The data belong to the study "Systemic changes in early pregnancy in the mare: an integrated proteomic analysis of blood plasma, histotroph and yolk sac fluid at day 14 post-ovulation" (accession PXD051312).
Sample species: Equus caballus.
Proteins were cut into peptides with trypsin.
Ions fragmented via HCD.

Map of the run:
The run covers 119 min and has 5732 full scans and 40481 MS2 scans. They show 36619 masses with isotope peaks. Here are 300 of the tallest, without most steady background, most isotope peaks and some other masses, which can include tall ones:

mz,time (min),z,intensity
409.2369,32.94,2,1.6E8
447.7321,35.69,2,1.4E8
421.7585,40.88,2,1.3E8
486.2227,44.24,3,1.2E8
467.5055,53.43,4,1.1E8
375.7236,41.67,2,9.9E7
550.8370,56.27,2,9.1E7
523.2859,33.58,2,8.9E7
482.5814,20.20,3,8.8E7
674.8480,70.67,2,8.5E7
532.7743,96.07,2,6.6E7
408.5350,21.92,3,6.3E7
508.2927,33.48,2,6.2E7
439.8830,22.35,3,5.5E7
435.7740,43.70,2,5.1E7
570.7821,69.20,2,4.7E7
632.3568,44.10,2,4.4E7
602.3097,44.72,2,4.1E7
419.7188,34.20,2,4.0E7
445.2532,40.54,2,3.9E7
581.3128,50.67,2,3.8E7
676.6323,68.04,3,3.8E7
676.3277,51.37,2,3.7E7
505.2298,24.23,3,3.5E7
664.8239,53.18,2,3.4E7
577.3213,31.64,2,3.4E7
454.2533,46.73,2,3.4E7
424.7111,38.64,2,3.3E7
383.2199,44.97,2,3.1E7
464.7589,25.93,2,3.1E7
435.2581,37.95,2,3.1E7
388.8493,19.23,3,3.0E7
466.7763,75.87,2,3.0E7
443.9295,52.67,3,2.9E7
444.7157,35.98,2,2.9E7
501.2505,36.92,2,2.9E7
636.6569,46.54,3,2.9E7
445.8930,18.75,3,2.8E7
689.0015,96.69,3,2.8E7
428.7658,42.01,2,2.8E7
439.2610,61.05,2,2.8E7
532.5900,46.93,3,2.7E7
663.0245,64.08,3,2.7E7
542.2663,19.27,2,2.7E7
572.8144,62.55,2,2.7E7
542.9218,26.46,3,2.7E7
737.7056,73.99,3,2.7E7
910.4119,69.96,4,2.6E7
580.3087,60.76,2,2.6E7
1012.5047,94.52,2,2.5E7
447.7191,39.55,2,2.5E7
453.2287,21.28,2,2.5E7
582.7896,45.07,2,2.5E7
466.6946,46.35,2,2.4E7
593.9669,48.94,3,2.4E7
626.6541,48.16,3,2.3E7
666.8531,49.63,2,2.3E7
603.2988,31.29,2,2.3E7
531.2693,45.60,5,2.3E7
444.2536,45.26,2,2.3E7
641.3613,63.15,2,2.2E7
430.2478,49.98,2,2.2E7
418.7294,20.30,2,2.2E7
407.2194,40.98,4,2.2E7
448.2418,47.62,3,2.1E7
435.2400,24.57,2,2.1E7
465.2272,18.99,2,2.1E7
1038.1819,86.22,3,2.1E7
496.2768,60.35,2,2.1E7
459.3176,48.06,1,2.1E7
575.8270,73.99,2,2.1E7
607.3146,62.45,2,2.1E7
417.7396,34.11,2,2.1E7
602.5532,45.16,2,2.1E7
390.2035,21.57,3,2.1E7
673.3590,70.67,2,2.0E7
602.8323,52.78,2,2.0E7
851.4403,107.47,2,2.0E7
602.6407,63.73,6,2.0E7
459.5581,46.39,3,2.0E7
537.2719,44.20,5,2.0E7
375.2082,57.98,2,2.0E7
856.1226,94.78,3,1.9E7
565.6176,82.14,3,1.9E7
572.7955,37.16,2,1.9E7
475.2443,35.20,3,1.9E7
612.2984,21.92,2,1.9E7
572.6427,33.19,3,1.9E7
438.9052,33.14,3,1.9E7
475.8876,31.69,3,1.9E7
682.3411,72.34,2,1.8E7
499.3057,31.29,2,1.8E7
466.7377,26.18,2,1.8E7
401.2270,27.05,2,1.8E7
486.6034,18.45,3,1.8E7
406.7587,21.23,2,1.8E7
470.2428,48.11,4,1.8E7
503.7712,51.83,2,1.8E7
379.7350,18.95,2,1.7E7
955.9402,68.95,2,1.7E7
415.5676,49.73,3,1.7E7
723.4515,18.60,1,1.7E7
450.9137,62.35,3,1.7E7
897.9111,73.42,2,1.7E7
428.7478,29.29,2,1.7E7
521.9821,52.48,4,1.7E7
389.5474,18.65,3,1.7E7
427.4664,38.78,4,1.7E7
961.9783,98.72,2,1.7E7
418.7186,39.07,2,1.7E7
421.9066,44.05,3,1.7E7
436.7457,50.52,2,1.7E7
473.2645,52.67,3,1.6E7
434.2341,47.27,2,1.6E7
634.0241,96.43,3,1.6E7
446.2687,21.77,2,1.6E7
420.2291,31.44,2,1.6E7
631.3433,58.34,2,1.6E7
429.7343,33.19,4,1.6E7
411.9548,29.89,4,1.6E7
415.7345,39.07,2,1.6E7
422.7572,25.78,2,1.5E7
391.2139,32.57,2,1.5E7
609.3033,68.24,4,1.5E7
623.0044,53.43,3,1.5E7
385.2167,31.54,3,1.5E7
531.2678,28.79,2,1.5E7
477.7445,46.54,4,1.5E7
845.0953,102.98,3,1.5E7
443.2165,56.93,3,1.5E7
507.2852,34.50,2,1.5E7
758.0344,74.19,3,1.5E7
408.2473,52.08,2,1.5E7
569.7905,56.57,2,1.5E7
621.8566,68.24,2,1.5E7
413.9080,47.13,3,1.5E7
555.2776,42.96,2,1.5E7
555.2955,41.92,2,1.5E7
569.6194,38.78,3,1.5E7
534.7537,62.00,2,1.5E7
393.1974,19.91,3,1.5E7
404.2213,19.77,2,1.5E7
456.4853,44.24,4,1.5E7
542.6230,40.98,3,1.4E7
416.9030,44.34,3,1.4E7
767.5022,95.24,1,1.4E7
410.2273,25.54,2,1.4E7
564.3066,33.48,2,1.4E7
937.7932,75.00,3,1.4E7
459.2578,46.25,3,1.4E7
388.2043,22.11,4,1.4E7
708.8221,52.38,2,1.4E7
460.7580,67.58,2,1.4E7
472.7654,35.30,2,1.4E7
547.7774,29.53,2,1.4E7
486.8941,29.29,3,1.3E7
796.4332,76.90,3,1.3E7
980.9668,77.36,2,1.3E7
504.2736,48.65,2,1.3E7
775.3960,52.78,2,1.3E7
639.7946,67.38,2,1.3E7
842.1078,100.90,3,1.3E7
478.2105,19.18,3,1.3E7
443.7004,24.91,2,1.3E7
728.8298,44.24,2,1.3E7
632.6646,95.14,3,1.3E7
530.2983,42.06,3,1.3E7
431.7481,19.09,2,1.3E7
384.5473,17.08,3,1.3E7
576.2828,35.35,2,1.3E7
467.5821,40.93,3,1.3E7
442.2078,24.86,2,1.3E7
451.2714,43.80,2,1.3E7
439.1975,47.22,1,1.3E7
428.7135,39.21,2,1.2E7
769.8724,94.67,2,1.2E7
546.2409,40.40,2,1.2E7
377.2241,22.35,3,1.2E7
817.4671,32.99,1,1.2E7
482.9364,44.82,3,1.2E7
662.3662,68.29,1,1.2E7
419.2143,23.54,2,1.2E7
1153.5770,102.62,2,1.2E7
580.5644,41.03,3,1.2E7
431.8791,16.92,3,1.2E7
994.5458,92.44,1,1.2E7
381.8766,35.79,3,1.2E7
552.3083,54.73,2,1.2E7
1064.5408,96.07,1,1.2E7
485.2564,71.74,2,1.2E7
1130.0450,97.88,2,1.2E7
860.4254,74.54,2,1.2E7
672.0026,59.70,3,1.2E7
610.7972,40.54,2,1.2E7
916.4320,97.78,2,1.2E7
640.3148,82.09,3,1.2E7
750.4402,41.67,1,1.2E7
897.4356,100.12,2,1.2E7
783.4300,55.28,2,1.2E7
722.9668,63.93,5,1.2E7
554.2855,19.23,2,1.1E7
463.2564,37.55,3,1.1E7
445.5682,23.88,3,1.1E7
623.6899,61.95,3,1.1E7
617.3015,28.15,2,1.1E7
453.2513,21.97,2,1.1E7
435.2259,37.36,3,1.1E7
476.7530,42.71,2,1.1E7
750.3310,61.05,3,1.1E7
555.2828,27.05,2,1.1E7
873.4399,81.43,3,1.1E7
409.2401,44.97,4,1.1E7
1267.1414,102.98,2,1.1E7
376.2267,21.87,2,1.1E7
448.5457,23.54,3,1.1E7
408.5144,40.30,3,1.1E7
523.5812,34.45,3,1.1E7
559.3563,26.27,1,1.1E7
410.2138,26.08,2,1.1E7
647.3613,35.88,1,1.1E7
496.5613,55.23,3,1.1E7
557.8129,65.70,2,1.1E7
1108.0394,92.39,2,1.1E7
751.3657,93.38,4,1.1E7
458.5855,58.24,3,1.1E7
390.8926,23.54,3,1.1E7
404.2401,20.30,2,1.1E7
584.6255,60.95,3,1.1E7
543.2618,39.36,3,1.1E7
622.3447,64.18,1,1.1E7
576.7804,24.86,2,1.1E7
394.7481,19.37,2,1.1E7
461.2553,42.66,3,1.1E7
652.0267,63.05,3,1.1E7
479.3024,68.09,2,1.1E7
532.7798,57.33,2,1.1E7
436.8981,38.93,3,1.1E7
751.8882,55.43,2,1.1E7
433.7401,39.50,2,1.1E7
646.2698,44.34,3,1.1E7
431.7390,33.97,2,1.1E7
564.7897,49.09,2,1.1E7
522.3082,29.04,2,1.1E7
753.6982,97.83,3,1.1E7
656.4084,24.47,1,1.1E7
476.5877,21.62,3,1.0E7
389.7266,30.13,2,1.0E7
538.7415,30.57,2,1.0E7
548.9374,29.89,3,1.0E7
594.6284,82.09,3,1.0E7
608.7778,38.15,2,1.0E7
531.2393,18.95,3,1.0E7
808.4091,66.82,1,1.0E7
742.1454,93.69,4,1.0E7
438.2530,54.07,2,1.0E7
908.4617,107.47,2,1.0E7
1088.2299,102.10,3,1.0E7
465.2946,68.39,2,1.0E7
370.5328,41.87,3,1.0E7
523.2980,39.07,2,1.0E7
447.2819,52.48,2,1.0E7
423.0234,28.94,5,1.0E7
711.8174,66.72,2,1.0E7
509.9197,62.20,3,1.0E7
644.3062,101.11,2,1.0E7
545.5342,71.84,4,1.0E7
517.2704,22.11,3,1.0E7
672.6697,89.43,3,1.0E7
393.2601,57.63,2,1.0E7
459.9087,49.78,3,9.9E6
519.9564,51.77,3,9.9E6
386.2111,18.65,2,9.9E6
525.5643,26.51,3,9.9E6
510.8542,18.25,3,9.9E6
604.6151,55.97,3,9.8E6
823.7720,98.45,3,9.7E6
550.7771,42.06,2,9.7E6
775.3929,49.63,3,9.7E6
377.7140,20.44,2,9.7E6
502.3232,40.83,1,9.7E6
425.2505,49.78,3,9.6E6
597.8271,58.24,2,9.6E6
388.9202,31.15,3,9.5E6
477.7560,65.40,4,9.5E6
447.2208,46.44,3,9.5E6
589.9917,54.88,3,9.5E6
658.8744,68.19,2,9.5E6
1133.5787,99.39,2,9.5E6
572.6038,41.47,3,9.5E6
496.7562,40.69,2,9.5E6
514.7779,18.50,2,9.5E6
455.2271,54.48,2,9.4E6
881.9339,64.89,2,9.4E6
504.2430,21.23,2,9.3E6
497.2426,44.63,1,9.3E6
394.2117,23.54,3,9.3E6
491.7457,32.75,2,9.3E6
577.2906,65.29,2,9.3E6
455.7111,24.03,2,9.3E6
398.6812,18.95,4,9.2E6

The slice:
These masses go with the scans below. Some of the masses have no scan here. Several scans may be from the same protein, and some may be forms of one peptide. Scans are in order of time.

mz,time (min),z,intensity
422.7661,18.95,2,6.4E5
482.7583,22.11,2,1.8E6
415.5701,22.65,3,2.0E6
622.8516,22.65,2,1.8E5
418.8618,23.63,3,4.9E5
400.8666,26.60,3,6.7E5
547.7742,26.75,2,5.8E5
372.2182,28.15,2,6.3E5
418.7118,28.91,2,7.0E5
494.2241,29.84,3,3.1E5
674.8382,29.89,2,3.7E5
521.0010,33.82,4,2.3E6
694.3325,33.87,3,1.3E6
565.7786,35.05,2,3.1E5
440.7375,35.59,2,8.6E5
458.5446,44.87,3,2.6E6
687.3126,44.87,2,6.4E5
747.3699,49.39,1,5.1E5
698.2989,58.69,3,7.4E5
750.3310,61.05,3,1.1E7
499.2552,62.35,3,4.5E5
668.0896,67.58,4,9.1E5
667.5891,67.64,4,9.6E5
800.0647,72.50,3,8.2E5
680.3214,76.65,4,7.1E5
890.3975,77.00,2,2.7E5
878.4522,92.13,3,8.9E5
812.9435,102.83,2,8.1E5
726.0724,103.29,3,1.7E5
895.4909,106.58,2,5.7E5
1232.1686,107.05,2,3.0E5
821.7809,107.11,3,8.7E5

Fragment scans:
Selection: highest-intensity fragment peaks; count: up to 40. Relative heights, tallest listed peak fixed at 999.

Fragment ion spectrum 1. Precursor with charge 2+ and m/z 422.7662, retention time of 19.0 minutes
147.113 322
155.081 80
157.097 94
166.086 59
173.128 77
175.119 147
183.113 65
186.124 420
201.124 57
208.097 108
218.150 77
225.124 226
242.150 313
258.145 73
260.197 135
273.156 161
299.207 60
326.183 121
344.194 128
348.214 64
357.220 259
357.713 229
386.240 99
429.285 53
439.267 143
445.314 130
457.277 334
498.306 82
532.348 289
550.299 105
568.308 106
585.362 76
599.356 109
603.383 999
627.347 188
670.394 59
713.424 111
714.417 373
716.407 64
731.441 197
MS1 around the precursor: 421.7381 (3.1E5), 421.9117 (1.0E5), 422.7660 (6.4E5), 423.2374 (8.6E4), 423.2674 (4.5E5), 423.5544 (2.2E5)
Matched peaks:
147.113  y1
186.124  internal-GK
225.124  b2-NH3
242.150  b2
260.197  y2
273.156  internal-SGK
299.207  internal-GKL
344.194  internal-ASGK
357.220  y7-H2O++
357.713  y7-NH3++
386.240  internal-SGKL
445.314  y4
532.348  y5
568.308  b6-NH3
603.383  y6
714.417  y7-NH3
731.441  y7
Best match: IQASGKLK, almost certain, 99%
Source protein: 6-phosphogluconate dehydrogenase, decarboxylating (PGD, A0A9L0TPP8)

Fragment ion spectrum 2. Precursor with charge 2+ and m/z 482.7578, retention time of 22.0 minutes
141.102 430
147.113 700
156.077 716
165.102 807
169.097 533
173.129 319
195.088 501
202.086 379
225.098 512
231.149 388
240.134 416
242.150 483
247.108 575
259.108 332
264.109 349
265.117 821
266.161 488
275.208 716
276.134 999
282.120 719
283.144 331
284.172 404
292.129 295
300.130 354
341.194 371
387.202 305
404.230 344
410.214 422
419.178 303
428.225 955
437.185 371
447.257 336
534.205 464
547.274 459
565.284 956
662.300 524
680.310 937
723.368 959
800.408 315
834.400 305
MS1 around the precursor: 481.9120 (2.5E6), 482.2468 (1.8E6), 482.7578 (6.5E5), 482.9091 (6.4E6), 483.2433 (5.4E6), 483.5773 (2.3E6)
Matched peaks:
147.113  y1
242.150  b2
275.208  y2
447.257  y4
723.368  y6
834.400  y7-NH3
Best match: IQFEGDKK, almost certain, 98%
Source protein: 6-phosphogluconate dehydrogenase, decarboxylating (PGD, A0A9L0TPP8)

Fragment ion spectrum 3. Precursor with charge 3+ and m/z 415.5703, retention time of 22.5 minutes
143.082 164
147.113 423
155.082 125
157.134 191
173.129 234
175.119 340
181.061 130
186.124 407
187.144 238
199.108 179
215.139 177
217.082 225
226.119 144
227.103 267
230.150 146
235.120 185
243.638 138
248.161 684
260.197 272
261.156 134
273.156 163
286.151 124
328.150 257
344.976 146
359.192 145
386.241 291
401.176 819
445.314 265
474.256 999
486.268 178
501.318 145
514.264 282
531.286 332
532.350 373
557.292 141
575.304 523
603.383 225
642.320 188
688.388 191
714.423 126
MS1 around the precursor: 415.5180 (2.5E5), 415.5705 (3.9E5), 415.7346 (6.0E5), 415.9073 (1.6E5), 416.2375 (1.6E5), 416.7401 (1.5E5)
Against scan 1, the neutral mass is about 400.17 Da heavier. Shared peaks include scan 1's y1, y2, y4, y5 and y6. Shifted by that mass: scan 1's b2 to 642.320 (b5 here).
Matched peaks:
147.113  y1
217.082  a2
260.197  y2
273.156  internal-SGK
386.241  internal-SGKL
401.176  b3
445.314  y4
486.268  a4
514.264  b4
532.350  y5
603.383  y6
642.320  b5
Best match: DERIQASGKLK, almost certain, 99%
Source protein: 6-phosphogluconate dehydrogenase, decarboxylating (PGD, A0A9L0TPP8)

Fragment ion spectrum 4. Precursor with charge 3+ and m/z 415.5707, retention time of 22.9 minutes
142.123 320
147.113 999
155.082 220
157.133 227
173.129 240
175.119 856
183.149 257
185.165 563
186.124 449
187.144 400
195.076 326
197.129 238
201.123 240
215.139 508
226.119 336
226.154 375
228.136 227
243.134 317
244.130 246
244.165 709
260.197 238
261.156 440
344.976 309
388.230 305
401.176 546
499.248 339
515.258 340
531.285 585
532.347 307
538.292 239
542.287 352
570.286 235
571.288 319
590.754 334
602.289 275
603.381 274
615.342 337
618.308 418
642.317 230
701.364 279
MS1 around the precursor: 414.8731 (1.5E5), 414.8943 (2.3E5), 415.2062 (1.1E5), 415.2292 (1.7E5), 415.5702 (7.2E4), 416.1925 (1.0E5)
Same precursor as scan 3 and at about the same time. Recurring here: scan 3's b3, b5, y1, y2, y5 and y6.
Matched peaks:
147.113  y1
260.197  y2
401.176  b3
532.347  y5
603.381  y6
642.317  b5
Best match: DERIQASGKLK, almost certain, 98%
Source protein: 6-phosphogluconate dehydrogenase, decarboxylating (PGD, A0A9L0TPP8)

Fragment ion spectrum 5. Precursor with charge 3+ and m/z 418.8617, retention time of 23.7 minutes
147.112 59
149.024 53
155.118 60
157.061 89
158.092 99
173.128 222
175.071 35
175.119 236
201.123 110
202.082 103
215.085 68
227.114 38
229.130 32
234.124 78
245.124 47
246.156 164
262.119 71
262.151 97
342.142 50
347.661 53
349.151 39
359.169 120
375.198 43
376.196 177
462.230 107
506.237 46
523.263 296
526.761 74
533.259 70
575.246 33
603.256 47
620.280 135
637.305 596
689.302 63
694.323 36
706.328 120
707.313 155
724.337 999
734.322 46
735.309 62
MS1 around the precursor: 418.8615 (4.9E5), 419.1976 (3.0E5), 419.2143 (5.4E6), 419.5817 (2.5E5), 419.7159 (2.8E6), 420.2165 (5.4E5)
Matched peaks:
158.092  y1-NH3
175.071  a2
175.119  y1
229.130  y2-NH3
246.156  y2
375.198  y3
462.230  y4
526.761  y9++
575.246  b5
Best match: SDSREFASEAR, almost certain, 98%
Source protein: Heat shock protein 75 kDa, mitochondrial (TRAP1, A0A9L0RFV7)

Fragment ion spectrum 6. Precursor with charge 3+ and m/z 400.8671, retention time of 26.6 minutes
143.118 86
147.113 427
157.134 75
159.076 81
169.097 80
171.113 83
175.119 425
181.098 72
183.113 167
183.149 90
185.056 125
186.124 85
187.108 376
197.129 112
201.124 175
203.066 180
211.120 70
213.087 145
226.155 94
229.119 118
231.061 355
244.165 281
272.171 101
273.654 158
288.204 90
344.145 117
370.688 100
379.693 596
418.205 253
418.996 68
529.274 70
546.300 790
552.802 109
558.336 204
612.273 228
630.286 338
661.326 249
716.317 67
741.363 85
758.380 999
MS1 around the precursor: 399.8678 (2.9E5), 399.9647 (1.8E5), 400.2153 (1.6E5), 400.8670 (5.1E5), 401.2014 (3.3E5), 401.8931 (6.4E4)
Matched peaks:
147.113  y1
197.129  internal-VP
201.124  a2
203.066  internal-DD-CO
213.087  internal-PD
229.119  b2
231.061  internal-DD
273.654  y5++
344.145  b3
370.688  y7-H2O++
379.693  y7++
529.274  y5-NH3
546.300  y5
612.273  internal-PDARGD
661.326  y6
758.380  y7
Best match: IDDVPDARGDK, almost certain, 99%
Source protein: DAB adaptor protein 2 (DAB2, A0A9L0RRQ4)

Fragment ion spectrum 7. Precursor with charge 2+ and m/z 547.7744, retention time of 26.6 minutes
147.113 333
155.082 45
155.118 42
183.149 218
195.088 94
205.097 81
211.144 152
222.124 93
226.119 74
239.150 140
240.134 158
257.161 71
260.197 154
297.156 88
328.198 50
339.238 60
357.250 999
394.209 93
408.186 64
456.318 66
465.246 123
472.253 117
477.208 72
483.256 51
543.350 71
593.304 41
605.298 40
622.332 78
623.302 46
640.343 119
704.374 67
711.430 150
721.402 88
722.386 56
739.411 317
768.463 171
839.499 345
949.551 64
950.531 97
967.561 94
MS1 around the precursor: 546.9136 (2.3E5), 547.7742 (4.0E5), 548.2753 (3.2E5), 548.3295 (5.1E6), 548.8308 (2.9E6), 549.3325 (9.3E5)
Matched peaks:
147.113  y1
195.088  b2
472.253  y5
605.298  b6-H2O
623.302  b6
Best match: HGPSLMPGGNK, highly likely, 90%
Source protein: 6-phosphogluconate dehydrogenase, decarboxylating (PGD, A0A9L0TPP8)
Further peaks fit a co-eluting peptide: KQAGPASVPLK/2 at m/z 548.33, with b2 257.161, y2 260.197, b3 328.198, y3 357.250, y4 456.318, y5 543.350, b7 640.343, b8 739.411, y8 768.463, y9 839.499, b10 949.551, y10 967.561

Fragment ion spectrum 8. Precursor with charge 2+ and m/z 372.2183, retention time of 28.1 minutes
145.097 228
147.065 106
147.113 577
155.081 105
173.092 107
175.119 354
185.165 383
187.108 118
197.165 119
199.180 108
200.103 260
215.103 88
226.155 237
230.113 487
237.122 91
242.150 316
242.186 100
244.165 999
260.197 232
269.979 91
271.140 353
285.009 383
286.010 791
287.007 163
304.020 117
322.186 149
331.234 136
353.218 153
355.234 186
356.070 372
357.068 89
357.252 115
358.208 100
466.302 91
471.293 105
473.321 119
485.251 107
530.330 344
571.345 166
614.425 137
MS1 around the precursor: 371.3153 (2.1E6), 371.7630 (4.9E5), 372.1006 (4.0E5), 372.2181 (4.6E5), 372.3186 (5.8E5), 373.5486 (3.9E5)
Matched peaks:
145.097  a2
147.113  y1
155.081  b2-H2O
173.092  b2
226.155  y2-H2O
244.165  y2
357.252  y3
571.345  y5
Best match: ATDVLPK, highly likely, 95%
Source protein: Heat shock protein 75 kDa, mitochondrial (TRAP1, A0A9L0RFV7)

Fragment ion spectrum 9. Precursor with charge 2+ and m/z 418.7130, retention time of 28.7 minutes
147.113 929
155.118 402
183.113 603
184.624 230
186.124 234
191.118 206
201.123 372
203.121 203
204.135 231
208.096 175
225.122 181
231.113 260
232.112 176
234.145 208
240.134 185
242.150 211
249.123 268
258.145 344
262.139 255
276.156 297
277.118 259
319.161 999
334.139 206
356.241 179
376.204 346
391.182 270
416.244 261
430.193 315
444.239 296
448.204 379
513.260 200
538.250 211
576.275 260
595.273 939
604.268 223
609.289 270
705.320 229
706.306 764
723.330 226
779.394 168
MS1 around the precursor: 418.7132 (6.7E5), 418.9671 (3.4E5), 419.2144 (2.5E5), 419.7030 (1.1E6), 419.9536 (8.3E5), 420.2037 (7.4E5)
Against scan 2, this peptide measures about 128.09 Da lighter. Shared peaks include that scan's b2 and y1. Moved by the same mass: scan 2's y4 to 319.161 (y3 here), y6 to 595.273 (y5 here).
Matched peaks:
147.113  y1
225.122  b2-NH3
242.150  b2
249.123  internal-FE-CO
262.139  y2
277.118  internal-FE
319.161  y3
334.139  internal-FEG
430.193  y4-H2O
448.204  y4
595.273  y5
705.320  y6-H2O
706.306  y6-NH3
723.330  y6
Best match: IQFEGDK, almost certain, 99%
Source protein: 6-phosphogluconate dehydrogenase, decarboxylating (PGD, A0A9L0TPP8)

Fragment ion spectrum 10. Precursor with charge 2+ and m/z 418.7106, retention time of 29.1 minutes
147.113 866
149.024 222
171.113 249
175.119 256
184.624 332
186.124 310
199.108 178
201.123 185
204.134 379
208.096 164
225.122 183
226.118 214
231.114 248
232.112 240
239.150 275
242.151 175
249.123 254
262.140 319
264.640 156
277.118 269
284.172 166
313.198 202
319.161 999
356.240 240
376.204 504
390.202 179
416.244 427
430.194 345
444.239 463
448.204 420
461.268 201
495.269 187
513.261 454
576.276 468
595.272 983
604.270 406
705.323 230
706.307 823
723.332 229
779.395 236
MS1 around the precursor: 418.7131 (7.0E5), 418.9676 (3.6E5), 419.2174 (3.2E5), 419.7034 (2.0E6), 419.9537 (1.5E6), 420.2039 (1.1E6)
The same precursor as scan 9 and at about the same time. Recurring here: scan 9's b2, y1, y2, y3, y4, y5 and y6.
Matched peaks:
147.113  y1
225.122  b2-NH3
242.151  b2
249.123  internal-FE-CO
262.140  y2
277.118  internal-FE
319.161  y3
430.194  y4-H2O
448.204  y4
595.272  y5
705.323  y6-H2O
706.307  y6-NH3
723.332  y6
Best match: IQFEGDK, almost certain, 99%
Source protein: 6-phosphogluconate dehydrogenase, decarboxylating (PGD, A0A9L0TPP8)

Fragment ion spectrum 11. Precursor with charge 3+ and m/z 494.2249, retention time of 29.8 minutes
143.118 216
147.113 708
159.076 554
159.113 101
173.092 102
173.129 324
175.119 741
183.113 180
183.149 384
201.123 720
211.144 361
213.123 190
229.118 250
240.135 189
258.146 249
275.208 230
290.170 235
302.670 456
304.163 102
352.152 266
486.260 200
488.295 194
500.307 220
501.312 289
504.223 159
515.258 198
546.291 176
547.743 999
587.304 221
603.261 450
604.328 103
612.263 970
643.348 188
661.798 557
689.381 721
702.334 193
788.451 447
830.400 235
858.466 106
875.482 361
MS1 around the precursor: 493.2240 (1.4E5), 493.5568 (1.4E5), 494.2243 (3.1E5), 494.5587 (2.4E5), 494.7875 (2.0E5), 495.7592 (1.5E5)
Matched peaks:
159.076  b2
175.119  y1
201.123  internal-VE-CO
229.118  internal-VE
240.135  b3-H2O
258.146  b3
302.670  y4++
504.223  y7++
547.743  y8++
587.304  y4-NH3
603.261  y9-H2O++
604.328  y4
612.263  y9++
661.798  y10++
702.334  y5-NH3
830.400  y6-NH3
Best match: SAVESC[Carbamidomethyl]QDSWRR, highly likely, 95%
Source protein: 6-phosphogluconate dehydrogenase, decarboxylating (PGD, A0A9L0TPP8)

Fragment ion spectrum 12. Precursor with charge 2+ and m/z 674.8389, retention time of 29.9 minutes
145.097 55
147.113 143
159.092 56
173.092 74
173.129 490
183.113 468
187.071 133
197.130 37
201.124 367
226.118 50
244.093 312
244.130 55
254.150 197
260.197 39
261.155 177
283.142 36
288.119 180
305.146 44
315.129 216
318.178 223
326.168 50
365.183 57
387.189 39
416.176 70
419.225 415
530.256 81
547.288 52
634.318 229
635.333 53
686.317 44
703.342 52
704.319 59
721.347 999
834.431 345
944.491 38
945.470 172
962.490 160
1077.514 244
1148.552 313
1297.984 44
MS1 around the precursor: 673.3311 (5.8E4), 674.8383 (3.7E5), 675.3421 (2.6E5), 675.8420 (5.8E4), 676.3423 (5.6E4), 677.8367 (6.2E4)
Matched peaks:
145.097  internal-TA-CO
147.113  y1
173.092  internal-TA
173.129  a2
183.113  b2-H2O
187.071  internal-AD
201.124  b2
244.093  internal-DQ
244.130  y2-NH3
254.150  b3-H2O
261.155  y2
288.119  internal-TAD
315.129  internal-ADQ
318.178  y3
387.189  b4
416.176  internal-TADQ
419.225  y4
530.256  y5-NH3
547.288  y5
634.318  y6
703.342  y7-H2O
704.319  y7-NH3
721.347  y7
834.431  y8
945.470  y9-NH3
962.490  y9
1077.514  y10
1148.552  y11
Best match: VTADQISSQTGNK, almost certain, 99%
Source protein: 2,4-dienoyl-CoA reductase [(3E)-enoyl-CoA-producing], mitochondrial (DECR1, F6YPT0)

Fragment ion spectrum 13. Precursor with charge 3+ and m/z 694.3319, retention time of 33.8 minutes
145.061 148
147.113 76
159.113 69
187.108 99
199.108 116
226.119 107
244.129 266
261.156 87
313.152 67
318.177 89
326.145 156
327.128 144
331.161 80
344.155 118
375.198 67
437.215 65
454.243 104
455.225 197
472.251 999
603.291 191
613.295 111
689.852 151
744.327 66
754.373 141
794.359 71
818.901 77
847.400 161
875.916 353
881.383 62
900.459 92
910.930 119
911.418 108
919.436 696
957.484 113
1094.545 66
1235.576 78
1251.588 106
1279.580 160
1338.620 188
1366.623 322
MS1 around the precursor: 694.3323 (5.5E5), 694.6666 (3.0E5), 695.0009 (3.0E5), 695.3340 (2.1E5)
Matched peaks:
145.061  b2
147.113  y1
159.113  internal-VS-CO
187.108  internal-VS
226.119  b3-H2O
244.129  b3
261.156  y2
313.152  b4-H2O
318.177  y3
326.145  internal-PGGN
331.161  b4
375.198  y4
455.225  y5-NH3
472.251  y5
603.291  y6
613.295  y19+++
689.852  y14++
754.373  y15++
818.901  y16++
847.400  y17++
875.916  y18++
900.459  y9
919.436  y19++
957.484  y10
1094.545  y11
Best match: SGVSGGEEGARHGPSLMPGGNK, almost certain, 99%
Source protein: 6-phosphogluconate dehydrogenase, decarboxylating (PGD, A0A9L0TPP8)

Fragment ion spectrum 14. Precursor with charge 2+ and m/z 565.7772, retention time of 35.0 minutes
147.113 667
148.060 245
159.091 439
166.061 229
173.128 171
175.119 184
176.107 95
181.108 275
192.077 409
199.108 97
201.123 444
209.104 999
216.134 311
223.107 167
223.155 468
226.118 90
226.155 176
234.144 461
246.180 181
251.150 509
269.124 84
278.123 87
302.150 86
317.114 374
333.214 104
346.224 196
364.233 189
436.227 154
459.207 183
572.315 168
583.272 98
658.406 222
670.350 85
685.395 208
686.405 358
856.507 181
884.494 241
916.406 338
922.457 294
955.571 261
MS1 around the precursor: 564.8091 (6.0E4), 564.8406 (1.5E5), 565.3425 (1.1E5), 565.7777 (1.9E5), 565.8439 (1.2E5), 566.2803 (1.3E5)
Matched peaks:
147.113  y1
181.108  a2
209.104  b2
216.134  y2-H2O
234.144  y2
278.123  b3-H2O
333.214  y3
459.207  internal-SLEE
922.457  y8
Best match: AHSLEEMVSK, about even, 60%
Source protein: 6-phosphogluconate dehydrogenase, decarboxylating (PGD, A0A9L0TPP8), if the peptide is right

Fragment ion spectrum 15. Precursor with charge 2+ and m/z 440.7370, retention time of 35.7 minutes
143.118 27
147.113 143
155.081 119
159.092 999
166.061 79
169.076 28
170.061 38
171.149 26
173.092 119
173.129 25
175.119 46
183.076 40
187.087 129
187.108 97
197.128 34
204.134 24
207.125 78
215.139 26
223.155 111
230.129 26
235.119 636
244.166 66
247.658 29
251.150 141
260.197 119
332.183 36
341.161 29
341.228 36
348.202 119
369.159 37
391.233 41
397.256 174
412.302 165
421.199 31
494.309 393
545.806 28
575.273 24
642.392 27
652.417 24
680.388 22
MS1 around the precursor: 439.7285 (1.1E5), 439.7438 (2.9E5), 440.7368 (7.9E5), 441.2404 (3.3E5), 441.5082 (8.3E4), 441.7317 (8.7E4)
Matched peaks:
147.113  y1
159.092  W immonium
173.092  a2
183.076  b2-H2O
207.125  internal-PH-CO
223.155  internal-HI-CO
235.119  internal-PH
247.658  y4++
251.150  internal-HI
260.197  y2
332.183  y5-NH3++
348.202  internal-PHI
369.159  b3-H2O
397.256  y3
421.199  internal-WPH
494.309  y4
680.388  y5
Best match: EAWPHIK, almost certain, 99%
Source protein: 6-phosphogluconate dehydrogenase, decarboxylating (PGD, A0A9L0TPP8)

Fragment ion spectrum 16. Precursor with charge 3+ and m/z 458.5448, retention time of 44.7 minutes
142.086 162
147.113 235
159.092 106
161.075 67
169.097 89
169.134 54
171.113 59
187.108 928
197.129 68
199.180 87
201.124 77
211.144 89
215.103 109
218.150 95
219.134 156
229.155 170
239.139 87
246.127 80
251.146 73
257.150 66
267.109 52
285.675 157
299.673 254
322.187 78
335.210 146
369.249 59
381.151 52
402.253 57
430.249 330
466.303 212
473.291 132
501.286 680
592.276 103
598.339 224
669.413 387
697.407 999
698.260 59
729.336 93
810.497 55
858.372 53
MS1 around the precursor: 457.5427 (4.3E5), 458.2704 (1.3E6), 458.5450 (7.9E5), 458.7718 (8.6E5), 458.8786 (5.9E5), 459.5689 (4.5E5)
Matched peaks:
147.113  y1
187.108  a2
201.124  y2-NH3
215.103  b2
218.150  y2
381.151  internal-EHN
592.276  y5
729.336  y6
858.372  y7
Best match: DVLGMEHNEMAK, almost certain, 99%
Source protein: 6-phosphogluconate dehydrogenase, decarboxylating (PGD, A0A9L0TPP8)

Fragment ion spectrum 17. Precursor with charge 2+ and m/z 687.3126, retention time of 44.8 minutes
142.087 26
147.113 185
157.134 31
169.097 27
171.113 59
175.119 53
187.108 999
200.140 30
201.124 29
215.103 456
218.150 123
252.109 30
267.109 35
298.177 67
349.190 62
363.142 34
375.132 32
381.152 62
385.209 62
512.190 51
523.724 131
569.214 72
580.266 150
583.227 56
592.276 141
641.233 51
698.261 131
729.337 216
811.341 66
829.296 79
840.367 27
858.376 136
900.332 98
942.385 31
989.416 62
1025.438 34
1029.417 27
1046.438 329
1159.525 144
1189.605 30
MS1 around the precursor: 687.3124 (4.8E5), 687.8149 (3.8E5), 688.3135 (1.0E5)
Same neutral mass as scan 16, at another charge and at about the same time. Recurring here: that scan's b2, y1, y2, y5, y6 and y7.
Matched peaks:
147.113  y1
171.113  internal-LG
187.108  a2
200.140  y2-H2O
201.124  y2-NH3
215.103  b2
218.150  y2
252.109  internal-HN
267.109  internal-EH
349.190  y3
363.142  internal-EHN-H2O
375.132  internal-NEM
381.152  internal-EHN
385.209  b4
512.190  internal-MEHN
523.724  y9++
580.266  y10++
592.276  y5
729.337  y6
840.367  y7-H2O
858.376  y7
989.416  y8
1025.438  b9
1029.417  y9-NH3
1046.438  y9
1159.525  y10
Best match: DVLGMEHNEMAK, almost certain, 99%
Source protein: 6-phosphogluconate dehydrogenase, decarboxylating (PGD, A0A9L0TPP8)

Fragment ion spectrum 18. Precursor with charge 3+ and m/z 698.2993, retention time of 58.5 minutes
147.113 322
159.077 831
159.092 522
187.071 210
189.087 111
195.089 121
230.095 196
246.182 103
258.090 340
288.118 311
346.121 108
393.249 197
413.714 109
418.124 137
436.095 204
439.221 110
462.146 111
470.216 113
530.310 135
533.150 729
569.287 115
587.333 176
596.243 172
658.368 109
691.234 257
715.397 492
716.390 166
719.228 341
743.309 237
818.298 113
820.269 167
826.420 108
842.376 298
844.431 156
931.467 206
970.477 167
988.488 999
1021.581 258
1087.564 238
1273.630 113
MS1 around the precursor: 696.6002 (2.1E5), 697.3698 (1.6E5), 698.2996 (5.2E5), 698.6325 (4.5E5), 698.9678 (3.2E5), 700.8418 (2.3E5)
Matched peaks:
147.113  y1
159.077  b2
159.092  W immonium
187.071  internal-GE
195.089  internal-GH
230.095  internal-PC[Carbamidomethyl]-CO
246.182  y2
258.090  internal-PC[Carbamidomethyl]
288.118  b3
393.249  y3
413.714  y8-H2O++
418.124  internal-PC[Carbamidomethyl]C[Carbamidomethyl]
436.095  internal-C[Carbamidomethyl]C[Carbamidomethyl]D
462.146  internal-C[Carbamidomethyl]DW
530.310  y4
533.150  internal-PC[Carbamidomethyl]C[Carbamidomethyl]D
587.333  y5
658.368  y6
715.397  y7
719.228  internal-PC[Carbamidomethyl]C[Carbamidomethyl]DW
818.298  internal-PC[Carbamidomethyl]C[Carbamidomethyl]DWV
820.269  b7
826.420  y8-H2O
844.431  y8
931.467  y9
970.477  y10-H2O
988.488  y10
1087.564  y11
1273.630  y12
Best match: TGEPC[Carbamidomethyl]C[Carbamidomethyl]DWVGSEGAGHFVK, almost certain, 99%
Source protein: 6-phosphogluconate dehydrogenase, decarboxylating (PGD, A0A9L0TPP8)

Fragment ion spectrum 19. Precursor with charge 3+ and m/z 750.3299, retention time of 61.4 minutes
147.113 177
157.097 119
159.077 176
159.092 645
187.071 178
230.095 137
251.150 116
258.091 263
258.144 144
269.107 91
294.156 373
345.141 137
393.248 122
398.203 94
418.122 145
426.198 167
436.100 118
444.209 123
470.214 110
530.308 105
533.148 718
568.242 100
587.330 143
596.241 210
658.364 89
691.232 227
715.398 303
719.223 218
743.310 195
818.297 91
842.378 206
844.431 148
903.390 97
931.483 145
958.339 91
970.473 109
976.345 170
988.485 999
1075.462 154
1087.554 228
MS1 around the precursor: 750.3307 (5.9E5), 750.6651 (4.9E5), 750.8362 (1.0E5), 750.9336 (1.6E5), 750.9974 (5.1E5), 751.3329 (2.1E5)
Compared with scan 18, this peptide measures about 156.09 Da heavier. Shared peaks include scan 18's y1, y3, y4, y5, y6, y8, y10 and y11. Moved by the same mass: that scan's b3 to 444.209 (b5 here), b7 to 976.345 (b9 here).
Matched peaks:
147.113  y1
157.097  b2
159.077  internal-GT
159.092  W immonium
187.071  internal-GE
230.095  internal-PC[Carbamidomethyl]-CO
258.091  internal-PC[Carbamidomethyl]
258.144  b3
345.141  internal-GTGE
393.248  y3
418.122  internal-PC[Carbamidomethyl]C[Carbamidomethyl]
426.198  b5-H2O
444.209  b5
530.308  y4
533.148  internal-PC[Carbamidomethyl]C[Carbamidomethyl]D
587.330  y5
658.364  y6
719.223  internal-PC[Carbamidomethyl]C[Carbamidomethyl]DW
818.297  internal-PC[Carbamidomethyl]C[Carbamidomethyl]DWV
844.431  y8
903.390  y16++
958.339  b9-H2O
970.473  y10-H2O
976.345  b9
988.485  y10
1075.462  y20++
1087.554  y11
Best match: VGTGEPC[Carbamidomethyl]C[Carbamidomethyl]DWVGSEGAGHFVK, almost certain, 99%
Source protein: 6-phosphogluconate dehydrogenase, decarboxylating (PGD, A0A9L0TPP8)

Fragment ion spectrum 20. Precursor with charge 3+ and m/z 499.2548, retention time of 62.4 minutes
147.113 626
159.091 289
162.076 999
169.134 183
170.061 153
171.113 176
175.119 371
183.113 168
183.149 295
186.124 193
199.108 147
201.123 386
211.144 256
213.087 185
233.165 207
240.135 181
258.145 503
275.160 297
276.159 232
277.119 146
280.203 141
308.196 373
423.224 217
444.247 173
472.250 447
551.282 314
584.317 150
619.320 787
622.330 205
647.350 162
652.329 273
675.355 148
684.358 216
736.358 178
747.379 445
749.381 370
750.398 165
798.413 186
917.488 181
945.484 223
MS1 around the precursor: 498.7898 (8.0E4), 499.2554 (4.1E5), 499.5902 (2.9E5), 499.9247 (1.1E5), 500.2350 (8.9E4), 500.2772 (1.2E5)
Matched peaks:
147.113  y1
258.145  y2-H2O
276.159  y2
423.224  y3
472.250  internal-SRLD
551.282  y5
652.329  y6
675.355  y12-H2O++
684.358  y12++
747.379  b7
749.381  y7
917.488  a9
945.484  b9
Best match: GAFSRLDPTGAFEK, almost certain, 99%
Source protein: 2,4-dienoyl-CoA reductase [(3E)-enoyl-CoA-producing], mitochondrial (DECR1, F6YPT0)

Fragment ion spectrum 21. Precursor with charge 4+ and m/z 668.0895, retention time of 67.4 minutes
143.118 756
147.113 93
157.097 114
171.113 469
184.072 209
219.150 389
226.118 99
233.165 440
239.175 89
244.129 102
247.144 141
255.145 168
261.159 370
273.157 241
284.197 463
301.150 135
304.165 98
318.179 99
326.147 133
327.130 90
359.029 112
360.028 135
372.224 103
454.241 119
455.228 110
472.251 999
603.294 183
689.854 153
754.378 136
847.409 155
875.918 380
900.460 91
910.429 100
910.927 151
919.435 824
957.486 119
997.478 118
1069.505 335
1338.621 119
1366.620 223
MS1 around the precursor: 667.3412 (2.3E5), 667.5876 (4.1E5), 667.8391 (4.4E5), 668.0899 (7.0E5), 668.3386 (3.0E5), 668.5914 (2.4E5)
Matched peaks:
143.118  a2
147.113  y1
157.097  internal-VG
171.113  b2
219.150  internal-FV-CO
244.129  y2-NH3
247.144  internal-FV
261.159  y2
284.197  b3
301.150  y3-NH3
304.165  internal-FVG
318.179  y3
326.147  internal-PGGN
455.228  y5-NH3
472.251  y5
603.294  y6
689.854  y14++
754.378  y15++
847.409  y17++
875.918  y18++
900.460  y9
910.429  y19-H2O++
910.927  y19-NH3++
919.435  y19++
957.486  y10
997.478  y21++
1069.505  y23++
Best match: GILFVGSGVSGGEEGARHGPSLMPGGNK via the M+2 peak, almost certain, 99%
Source protein: 6-phosphogluconate dehydrogenase, decarboxylating (PGD, A0A9L0TPP8)

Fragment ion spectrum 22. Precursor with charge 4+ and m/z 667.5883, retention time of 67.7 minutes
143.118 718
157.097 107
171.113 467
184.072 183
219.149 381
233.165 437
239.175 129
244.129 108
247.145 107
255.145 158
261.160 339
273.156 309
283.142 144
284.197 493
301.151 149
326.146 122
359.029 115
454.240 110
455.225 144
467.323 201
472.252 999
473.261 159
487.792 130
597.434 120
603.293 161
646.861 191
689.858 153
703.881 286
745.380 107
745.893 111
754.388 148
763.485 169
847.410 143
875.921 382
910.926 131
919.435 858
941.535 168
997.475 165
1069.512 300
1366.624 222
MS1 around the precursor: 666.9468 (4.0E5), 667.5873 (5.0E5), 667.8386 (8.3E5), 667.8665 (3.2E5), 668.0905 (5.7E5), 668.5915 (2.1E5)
Compared with scan 13, the neutral mass is about 586.35 Da heavier. Shared peaks include scan 13's y2, y5, y6, y14++, y17++, y18++ and y19++.
Matched peaks:
143.118  a2
157.097  internal-VG
171.113  b2
219.149  internal-FV-CO
244.129  y2-NH3
247.145  internal-FV
261.160  y2
284.197  b3
301.151  y3-NH3
326.146  internal-PGGN
455.225  y5-NH3
472.252  y5
603.293  y6
689.858  y14++
745.380  y15-H2O++
847.410  y17++
875.921  y18++
910.926  y19-NH3++
919.435  y19++
997.475  y21++
1069.512  y23++
Best match: GILFVGSGVSGGEEGARHGPSLMPGGNK, highly likely, 90%
Source protein: 6-phosphogluconate dehydrogenase, decarboxylating (PGD, A0A9L0TPP8)

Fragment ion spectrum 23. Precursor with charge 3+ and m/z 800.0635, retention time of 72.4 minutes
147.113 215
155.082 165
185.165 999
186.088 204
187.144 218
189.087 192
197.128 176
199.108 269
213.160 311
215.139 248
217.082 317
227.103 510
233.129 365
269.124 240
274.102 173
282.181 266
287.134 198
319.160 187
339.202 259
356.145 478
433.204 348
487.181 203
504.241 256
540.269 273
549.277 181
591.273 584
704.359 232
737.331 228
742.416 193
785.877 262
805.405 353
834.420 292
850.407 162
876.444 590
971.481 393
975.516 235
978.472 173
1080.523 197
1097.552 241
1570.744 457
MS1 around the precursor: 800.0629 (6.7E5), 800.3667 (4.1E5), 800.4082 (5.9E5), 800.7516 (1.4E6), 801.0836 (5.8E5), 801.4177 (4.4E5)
Matched peaks:
147.113  y1
185.165  a2
213.160  b2
269.124  internal-GQT-H2O
274.102  internal-SEG
282.181  b3-H2O
287.134  internal-GQT
737.331  internal-PEMEIH
785.877  y13++
834.420  y7
971.481  y8
1570.744  y13
Best match: LVSEGQTLPEMEIHLQTDTEK, highly likely, 90%
Source protein: Heat shock protein 75 kDa, mitochondrial (TRAP1, A0A9L0RFV7)

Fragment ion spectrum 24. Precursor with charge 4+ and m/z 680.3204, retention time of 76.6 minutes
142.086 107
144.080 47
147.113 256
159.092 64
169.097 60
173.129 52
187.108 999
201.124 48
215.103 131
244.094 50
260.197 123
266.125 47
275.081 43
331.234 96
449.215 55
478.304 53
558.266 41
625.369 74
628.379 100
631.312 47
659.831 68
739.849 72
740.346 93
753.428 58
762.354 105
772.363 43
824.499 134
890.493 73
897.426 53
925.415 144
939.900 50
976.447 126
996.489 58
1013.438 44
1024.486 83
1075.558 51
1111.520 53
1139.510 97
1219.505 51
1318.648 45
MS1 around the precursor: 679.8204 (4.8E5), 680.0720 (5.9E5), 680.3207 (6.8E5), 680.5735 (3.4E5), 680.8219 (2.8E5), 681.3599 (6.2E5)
Matched peaks:
147.113  y1
173.129  internal-VT-CO
187.108  a2
201.124  internal-VT
215.103  b2
244.094  internal-GGE
260.197  y2
266.125  internal-QH
275.081  internal-C[Carbamidomethyl]GG
331.234  y3
478.304  y4
625.369  y5
631.312  y11++
659.831  y12++
739.849  y13++
740.346  y13++ M+1
753.428  y6
772.363  b7
890.493  y7
976.447  b9
1075.558  y9
1111.520  a10
1139.510  b10
1318.648  y12
Best match: DVTDNRAFGYVC[Carbamidomethyl]GGEGQHQFFAIK via the M+2 peak, almost certain, 99%
Source protein: DAB adaptor protein 2 (DAB2, A0A9L0RRQ4)

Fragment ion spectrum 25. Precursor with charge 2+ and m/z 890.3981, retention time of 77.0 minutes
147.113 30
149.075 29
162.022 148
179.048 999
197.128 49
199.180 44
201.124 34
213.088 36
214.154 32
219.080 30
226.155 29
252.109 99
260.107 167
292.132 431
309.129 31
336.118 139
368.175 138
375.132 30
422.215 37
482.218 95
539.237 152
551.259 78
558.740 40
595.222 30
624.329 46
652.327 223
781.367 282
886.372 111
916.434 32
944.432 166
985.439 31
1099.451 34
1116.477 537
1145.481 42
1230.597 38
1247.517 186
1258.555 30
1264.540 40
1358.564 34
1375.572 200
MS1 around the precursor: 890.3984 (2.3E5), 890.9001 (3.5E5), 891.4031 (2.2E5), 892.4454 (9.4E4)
Matched peaks:
179.048  y1
252.109  internal-HN
260.107  internal-MQ
292.132  y2
309.129  internal-HNG
336.118  internal-YGD
368.175  b3
375.132  internal-DMQ
422.215  internal-HNGI
482.218  b4
539.237  b5
558.740  b10++
624.329  a6
652.327  b6
781.367  b7
916.434  a8
944.432  b8
1099.451  b10-NH3
1116.477  b10
1247.517  b11
1375.572  b12
Best match: MVHNGIEYGDMQLIC[Carbamidomethyl], almost certain, 99%
Source protein: 6-phosphogluconate dehydrogenase, decarboxylating (PGD, A0A9L0TPP8)

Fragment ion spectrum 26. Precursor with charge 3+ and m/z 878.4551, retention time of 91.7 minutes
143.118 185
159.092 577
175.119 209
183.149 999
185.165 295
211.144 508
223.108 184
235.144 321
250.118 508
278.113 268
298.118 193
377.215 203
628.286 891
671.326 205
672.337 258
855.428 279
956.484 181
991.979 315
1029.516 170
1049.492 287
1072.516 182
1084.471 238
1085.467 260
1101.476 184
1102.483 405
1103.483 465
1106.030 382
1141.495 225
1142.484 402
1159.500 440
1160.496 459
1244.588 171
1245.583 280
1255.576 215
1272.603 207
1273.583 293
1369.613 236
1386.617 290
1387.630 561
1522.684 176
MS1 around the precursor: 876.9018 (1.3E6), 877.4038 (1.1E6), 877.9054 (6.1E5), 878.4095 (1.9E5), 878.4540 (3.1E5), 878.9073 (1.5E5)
Matched peaks:
175.119  y1
185.165  a2
377.215  y3
628.286  y11++
855.428  y15++
991.979  y18++
1049.492  y19++
1106.030  y20++
1255.576  y11
Best match: LVPLLDTGDIIIDGGNSEYRDTTR, highly likely, 90%
Source protein: 6-phosphogluconate dehydrogenase, decarboxylating (PGD, A0A9L0TPP8)

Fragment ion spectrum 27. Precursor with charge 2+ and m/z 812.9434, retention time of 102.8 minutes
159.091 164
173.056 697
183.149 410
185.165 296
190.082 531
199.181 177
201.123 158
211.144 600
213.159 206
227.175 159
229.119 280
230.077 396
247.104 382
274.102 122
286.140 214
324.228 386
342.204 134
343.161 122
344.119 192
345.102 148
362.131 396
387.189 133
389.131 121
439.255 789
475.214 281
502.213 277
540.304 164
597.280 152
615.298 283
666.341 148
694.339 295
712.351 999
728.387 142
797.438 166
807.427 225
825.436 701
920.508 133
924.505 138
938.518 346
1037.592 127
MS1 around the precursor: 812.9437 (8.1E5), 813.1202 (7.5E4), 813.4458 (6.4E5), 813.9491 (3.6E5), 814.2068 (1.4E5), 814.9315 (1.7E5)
Matched peaks:
173.056  y2-NH3
185.165  a2
190.082  y2
213.159  b2
230.077  y3-NH3
247.104  y3
274.102  internal-DTG
286.140  internal-GDI
324.228  internal-PLL
342.204  internal-LLD
343.161  internal-IDGG
344.119  y4-H2O
345.102  y4-NH3
362.131  y4
387.189  internal-LDTG
389.131  internal-DTGD
439.255  internal-PLLD
475.214  y5
540.304  internal-PLLDT
924.505  b9
1037.592  b10
Best match: LVPLLDTGDIIIDGGN, highly likely, 90%
Source protein: 6-phosphogluconate dehydrogenase, decarboxylating (PGD, A0A9L0TPP8)

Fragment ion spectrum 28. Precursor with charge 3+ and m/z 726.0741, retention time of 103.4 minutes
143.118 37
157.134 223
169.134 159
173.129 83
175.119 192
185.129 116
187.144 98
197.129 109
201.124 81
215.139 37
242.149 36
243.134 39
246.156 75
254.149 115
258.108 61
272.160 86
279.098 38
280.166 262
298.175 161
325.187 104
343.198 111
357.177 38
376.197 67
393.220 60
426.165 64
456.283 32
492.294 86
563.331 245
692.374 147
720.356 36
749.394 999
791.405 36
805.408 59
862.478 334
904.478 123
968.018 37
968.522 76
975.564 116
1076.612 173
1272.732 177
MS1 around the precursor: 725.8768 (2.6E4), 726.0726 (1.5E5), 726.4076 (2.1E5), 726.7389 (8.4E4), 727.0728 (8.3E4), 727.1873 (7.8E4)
Matched peaks:
157.134  a2
169.134  internal-VP-CO
173.129  internal-IS-CO
175.119  y1
185.129  b2
187.144  internal-TL-CO
197.129  internal-VP
201.124  internal-IS
215.139  internal-TL
243.134  internal-LE
246.156  y2
254.149  b3-H2O
258.108  internal-GEA
272.160  b3
280.166  internal-PVT-H2O
298.175  internal-PVT
325.187  b4-H2O
343.198  b4
357.177  internal-GEAV
376.197  y3-NH3
393.220  y3
456.283  b5
492.294  y4
563.331  y5
692.374  y6
749.394  y7
805.408  b8
862.478  y8
904.478  b9
975.564  y9
1076.612  y10
1272.732  y12
Best match: AISALEYGVPVTLIGEAVFAR, almost certain, 99%
Source protein: 6-phosphogluconate dehydrogenase, decarboxylating (PGD, A0A9L0TPP8)

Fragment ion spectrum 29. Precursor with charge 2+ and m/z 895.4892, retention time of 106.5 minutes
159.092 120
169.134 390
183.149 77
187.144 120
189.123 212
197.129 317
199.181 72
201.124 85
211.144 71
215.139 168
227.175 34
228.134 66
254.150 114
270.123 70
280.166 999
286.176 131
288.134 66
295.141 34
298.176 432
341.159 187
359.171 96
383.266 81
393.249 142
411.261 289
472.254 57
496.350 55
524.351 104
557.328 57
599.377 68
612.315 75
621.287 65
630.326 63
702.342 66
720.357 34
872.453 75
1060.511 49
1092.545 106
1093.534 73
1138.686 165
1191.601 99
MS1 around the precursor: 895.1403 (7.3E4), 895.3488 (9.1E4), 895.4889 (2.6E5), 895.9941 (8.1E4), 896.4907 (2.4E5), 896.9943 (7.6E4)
Matched peaks:
159.092  W immonium
189.123  y2
254.150  internal-GVP
270.123  b2-H2O
280.166  internal-PVT-H2O
286.176  internal-TAI
288.134  b2
298.176  internal-PVT
341.159  b3-H2O
359.171  b3
411.261  internal-PVTL
472.254  b4
599.377  y6
612.315  b6-H2O
630.326  b6
872.453  b8
1092.545  b10
1191.601  b11
Best match: WTAISALEYGVPVTLIG, almost certain, 99%
Source protein: 6-phosphogluconate dehydrogenase, decarboxylating (PGD, A0A9L0TPP8)

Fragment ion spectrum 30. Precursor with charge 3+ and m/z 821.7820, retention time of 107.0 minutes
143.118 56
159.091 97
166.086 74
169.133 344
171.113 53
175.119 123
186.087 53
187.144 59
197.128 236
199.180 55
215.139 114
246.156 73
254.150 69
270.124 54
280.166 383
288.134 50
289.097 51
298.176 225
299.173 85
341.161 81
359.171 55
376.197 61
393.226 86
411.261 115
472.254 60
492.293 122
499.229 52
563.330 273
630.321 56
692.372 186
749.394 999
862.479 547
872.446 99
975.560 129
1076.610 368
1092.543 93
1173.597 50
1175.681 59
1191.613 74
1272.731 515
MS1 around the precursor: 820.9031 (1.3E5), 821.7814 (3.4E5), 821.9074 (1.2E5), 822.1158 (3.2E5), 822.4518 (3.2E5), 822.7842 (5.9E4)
Relative to scan 28, the neutral mass is about 287.12 Da heavier. Shared peaks include that scan's y4, y5, y6, y7, y8, y9, y10 and y12. Moved by the same mass: scan 28's b2 to 472.254 (b4 here), b4 to 630.321 (b6 here), b8 to 1092.543 (b10 here), b9 to 1191.613 (b11 here).
Matched peaks:
143.118  internal-IG-CO
159.091  W immonium
169.133  internal-VP-CO
171.113  internal-IG
175.119  y1
187.144  internal-TL-CO
197.128  internal-VP
215.139  internal-TL
246.156  y2
254.150  internal-GVP
270.124  b2-H2O
280.166  internal-PVT-H2O
288.134  b2
298.176  internal-PVT
341.161  b3-H2O
359.171  b3
376.197  y3-NH3
393.226  y3
411.261  internal-PVTL
472.254  b4
492.293  y4
563.330  y5
630.321  b6
692.372  y6
749.394  y7
862.479  y8
872.446  b8
975.560  y9
1076.610  y10
1092.543  b10
1173.597  b11-H2O
1175.681  y11
1191.613  b11
1272.731  y12
Best match: WTAISALEYGVPVTLIGEAVFAR, almost certain, 99%
Source protein: 6-phosphogluconate dehydrogenase, decarboxylating (PGD, A0A9L0TPP8)

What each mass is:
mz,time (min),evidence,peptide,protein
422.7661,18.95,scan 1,IQASGKLK,PGD
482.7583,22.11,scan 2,IQFEGDKK,PGD
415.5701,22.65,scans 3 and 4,DERIQASGKLK,PGD
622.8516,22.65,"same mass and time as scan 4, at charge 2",DERIQASGKLK,PGD
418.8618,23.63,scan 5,SDSREFASEAR,TRAP1
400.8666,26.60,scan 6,IDDVPDARGDK,DAB2
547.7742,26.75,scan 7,HGPSLMPGGNK,PGD
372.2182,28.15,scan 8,ATDVLPK,TRAP1
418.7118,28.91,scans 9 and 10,IQFEGDK,PGD
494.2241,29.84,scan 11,SAVESC[Carbamidomethyl]QDSWRR,PGD
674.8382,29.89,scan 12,VTADQISSQTGNK,DECR1
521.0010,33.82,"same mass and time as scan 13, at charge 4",SGVSGGEEGARHGPSLMPGGNK,PGD
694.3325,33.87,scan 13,SGVSGGEEGARHGPSLMPGGNK,PGD
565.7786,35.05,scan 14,AHSLEEMVSK (uncertain),"PGD, if the peptide is right"
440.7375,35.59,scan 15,EAWPHIK,PGD
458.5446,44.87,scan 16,DVLGMEHNEMAK,PGD
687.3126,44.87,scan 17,DVLGMEHNEMAK,PGD
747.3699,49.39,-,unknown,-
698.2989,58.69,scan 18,TGEPC[Carbamidomethyl]C[Carbamidomethyl]DWVGSEGAGHFVK,PGD
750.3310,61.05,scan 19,VGTGEPC[Carbamidomethyl]C[Carbamidomethyl]DWVGSEGAGHFVK,PGD
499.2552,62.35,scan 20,GAFSRLDPTGAFEK,DECR1
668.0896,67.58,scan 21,GILFVGSGVSGGEEGARHGPSLMPGGNK via the M+2 peak,PGD
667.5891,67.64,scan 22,GILFVGSGVSGGEEGARHGPSLMPGGNK,PGD
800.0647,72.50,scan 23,LVSEGQTLPEMEIHLQTDTEK,TRAP1
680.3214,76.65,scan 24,DVTDNRAFGYVC[Carbamidomethyl]GGEGQHQFFAIK via the M+2 peak,DAB2
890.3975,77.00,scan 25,MVHNGIEYGDMQLIC[Carbamidomethyl],PGD
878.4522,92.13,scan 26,LVPLLDTGDIIIDGGNSEYRDTTR,PGD
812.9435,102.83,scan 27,LVPLLDTGDIIIDGGN,PGD
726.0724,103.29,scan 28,AISALEYGVPVTLIGEAVFAR,PGD
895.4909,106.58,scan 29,WTAISALEYGVPVTLIG,PGD
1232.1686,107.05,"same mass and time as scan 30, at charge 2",WTAISALEYGVPVTLIGEAVFAR,PGD
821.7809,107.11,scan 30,WTAISALEYGVPVTLIGEAVFAR,PGD

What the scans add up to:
- Scans 1, 2, 3, 4, 7, 9, 10, 11, 13, 15, 16, 17, 18, 19, 21, 22, 25, 26, 27, 28, 29 and 30: 18 peptides of 6-phosphogluconate dehydrogenase, decarboxylating (PGD, A0A9L0TPP8). These scans cover residues 145-168, 177-211, 221-256, 264-275, 323-345, 352-362, 367-374 and 454-465 of its 540 residues. Scan 14 may belong here too.
- Scans 5, 8 and 23: 3 peptides of Heat shock protein 75 kDa, mitochondrial (TRAP1, A0A9L0RFV7). These scans cover residues 171-191, 299-309 and 416-422 of its 744 residues.
- Scans 6 and 24: 2 peptides of DAB adaptor protein 2 (DAB2, A0A9L0RRQ4). These scans cover residues 93-103 and 163-186 of its 801 residues.
- Scans 12 and 20: 2 peptides of 2,4-dienoyl-CoA reductase [(3E)-enoyl-CoA-producing], mitochondrial (DECR1, F6YPT0). These scans cover residues 94-106 and 243-256 of its 331 residues.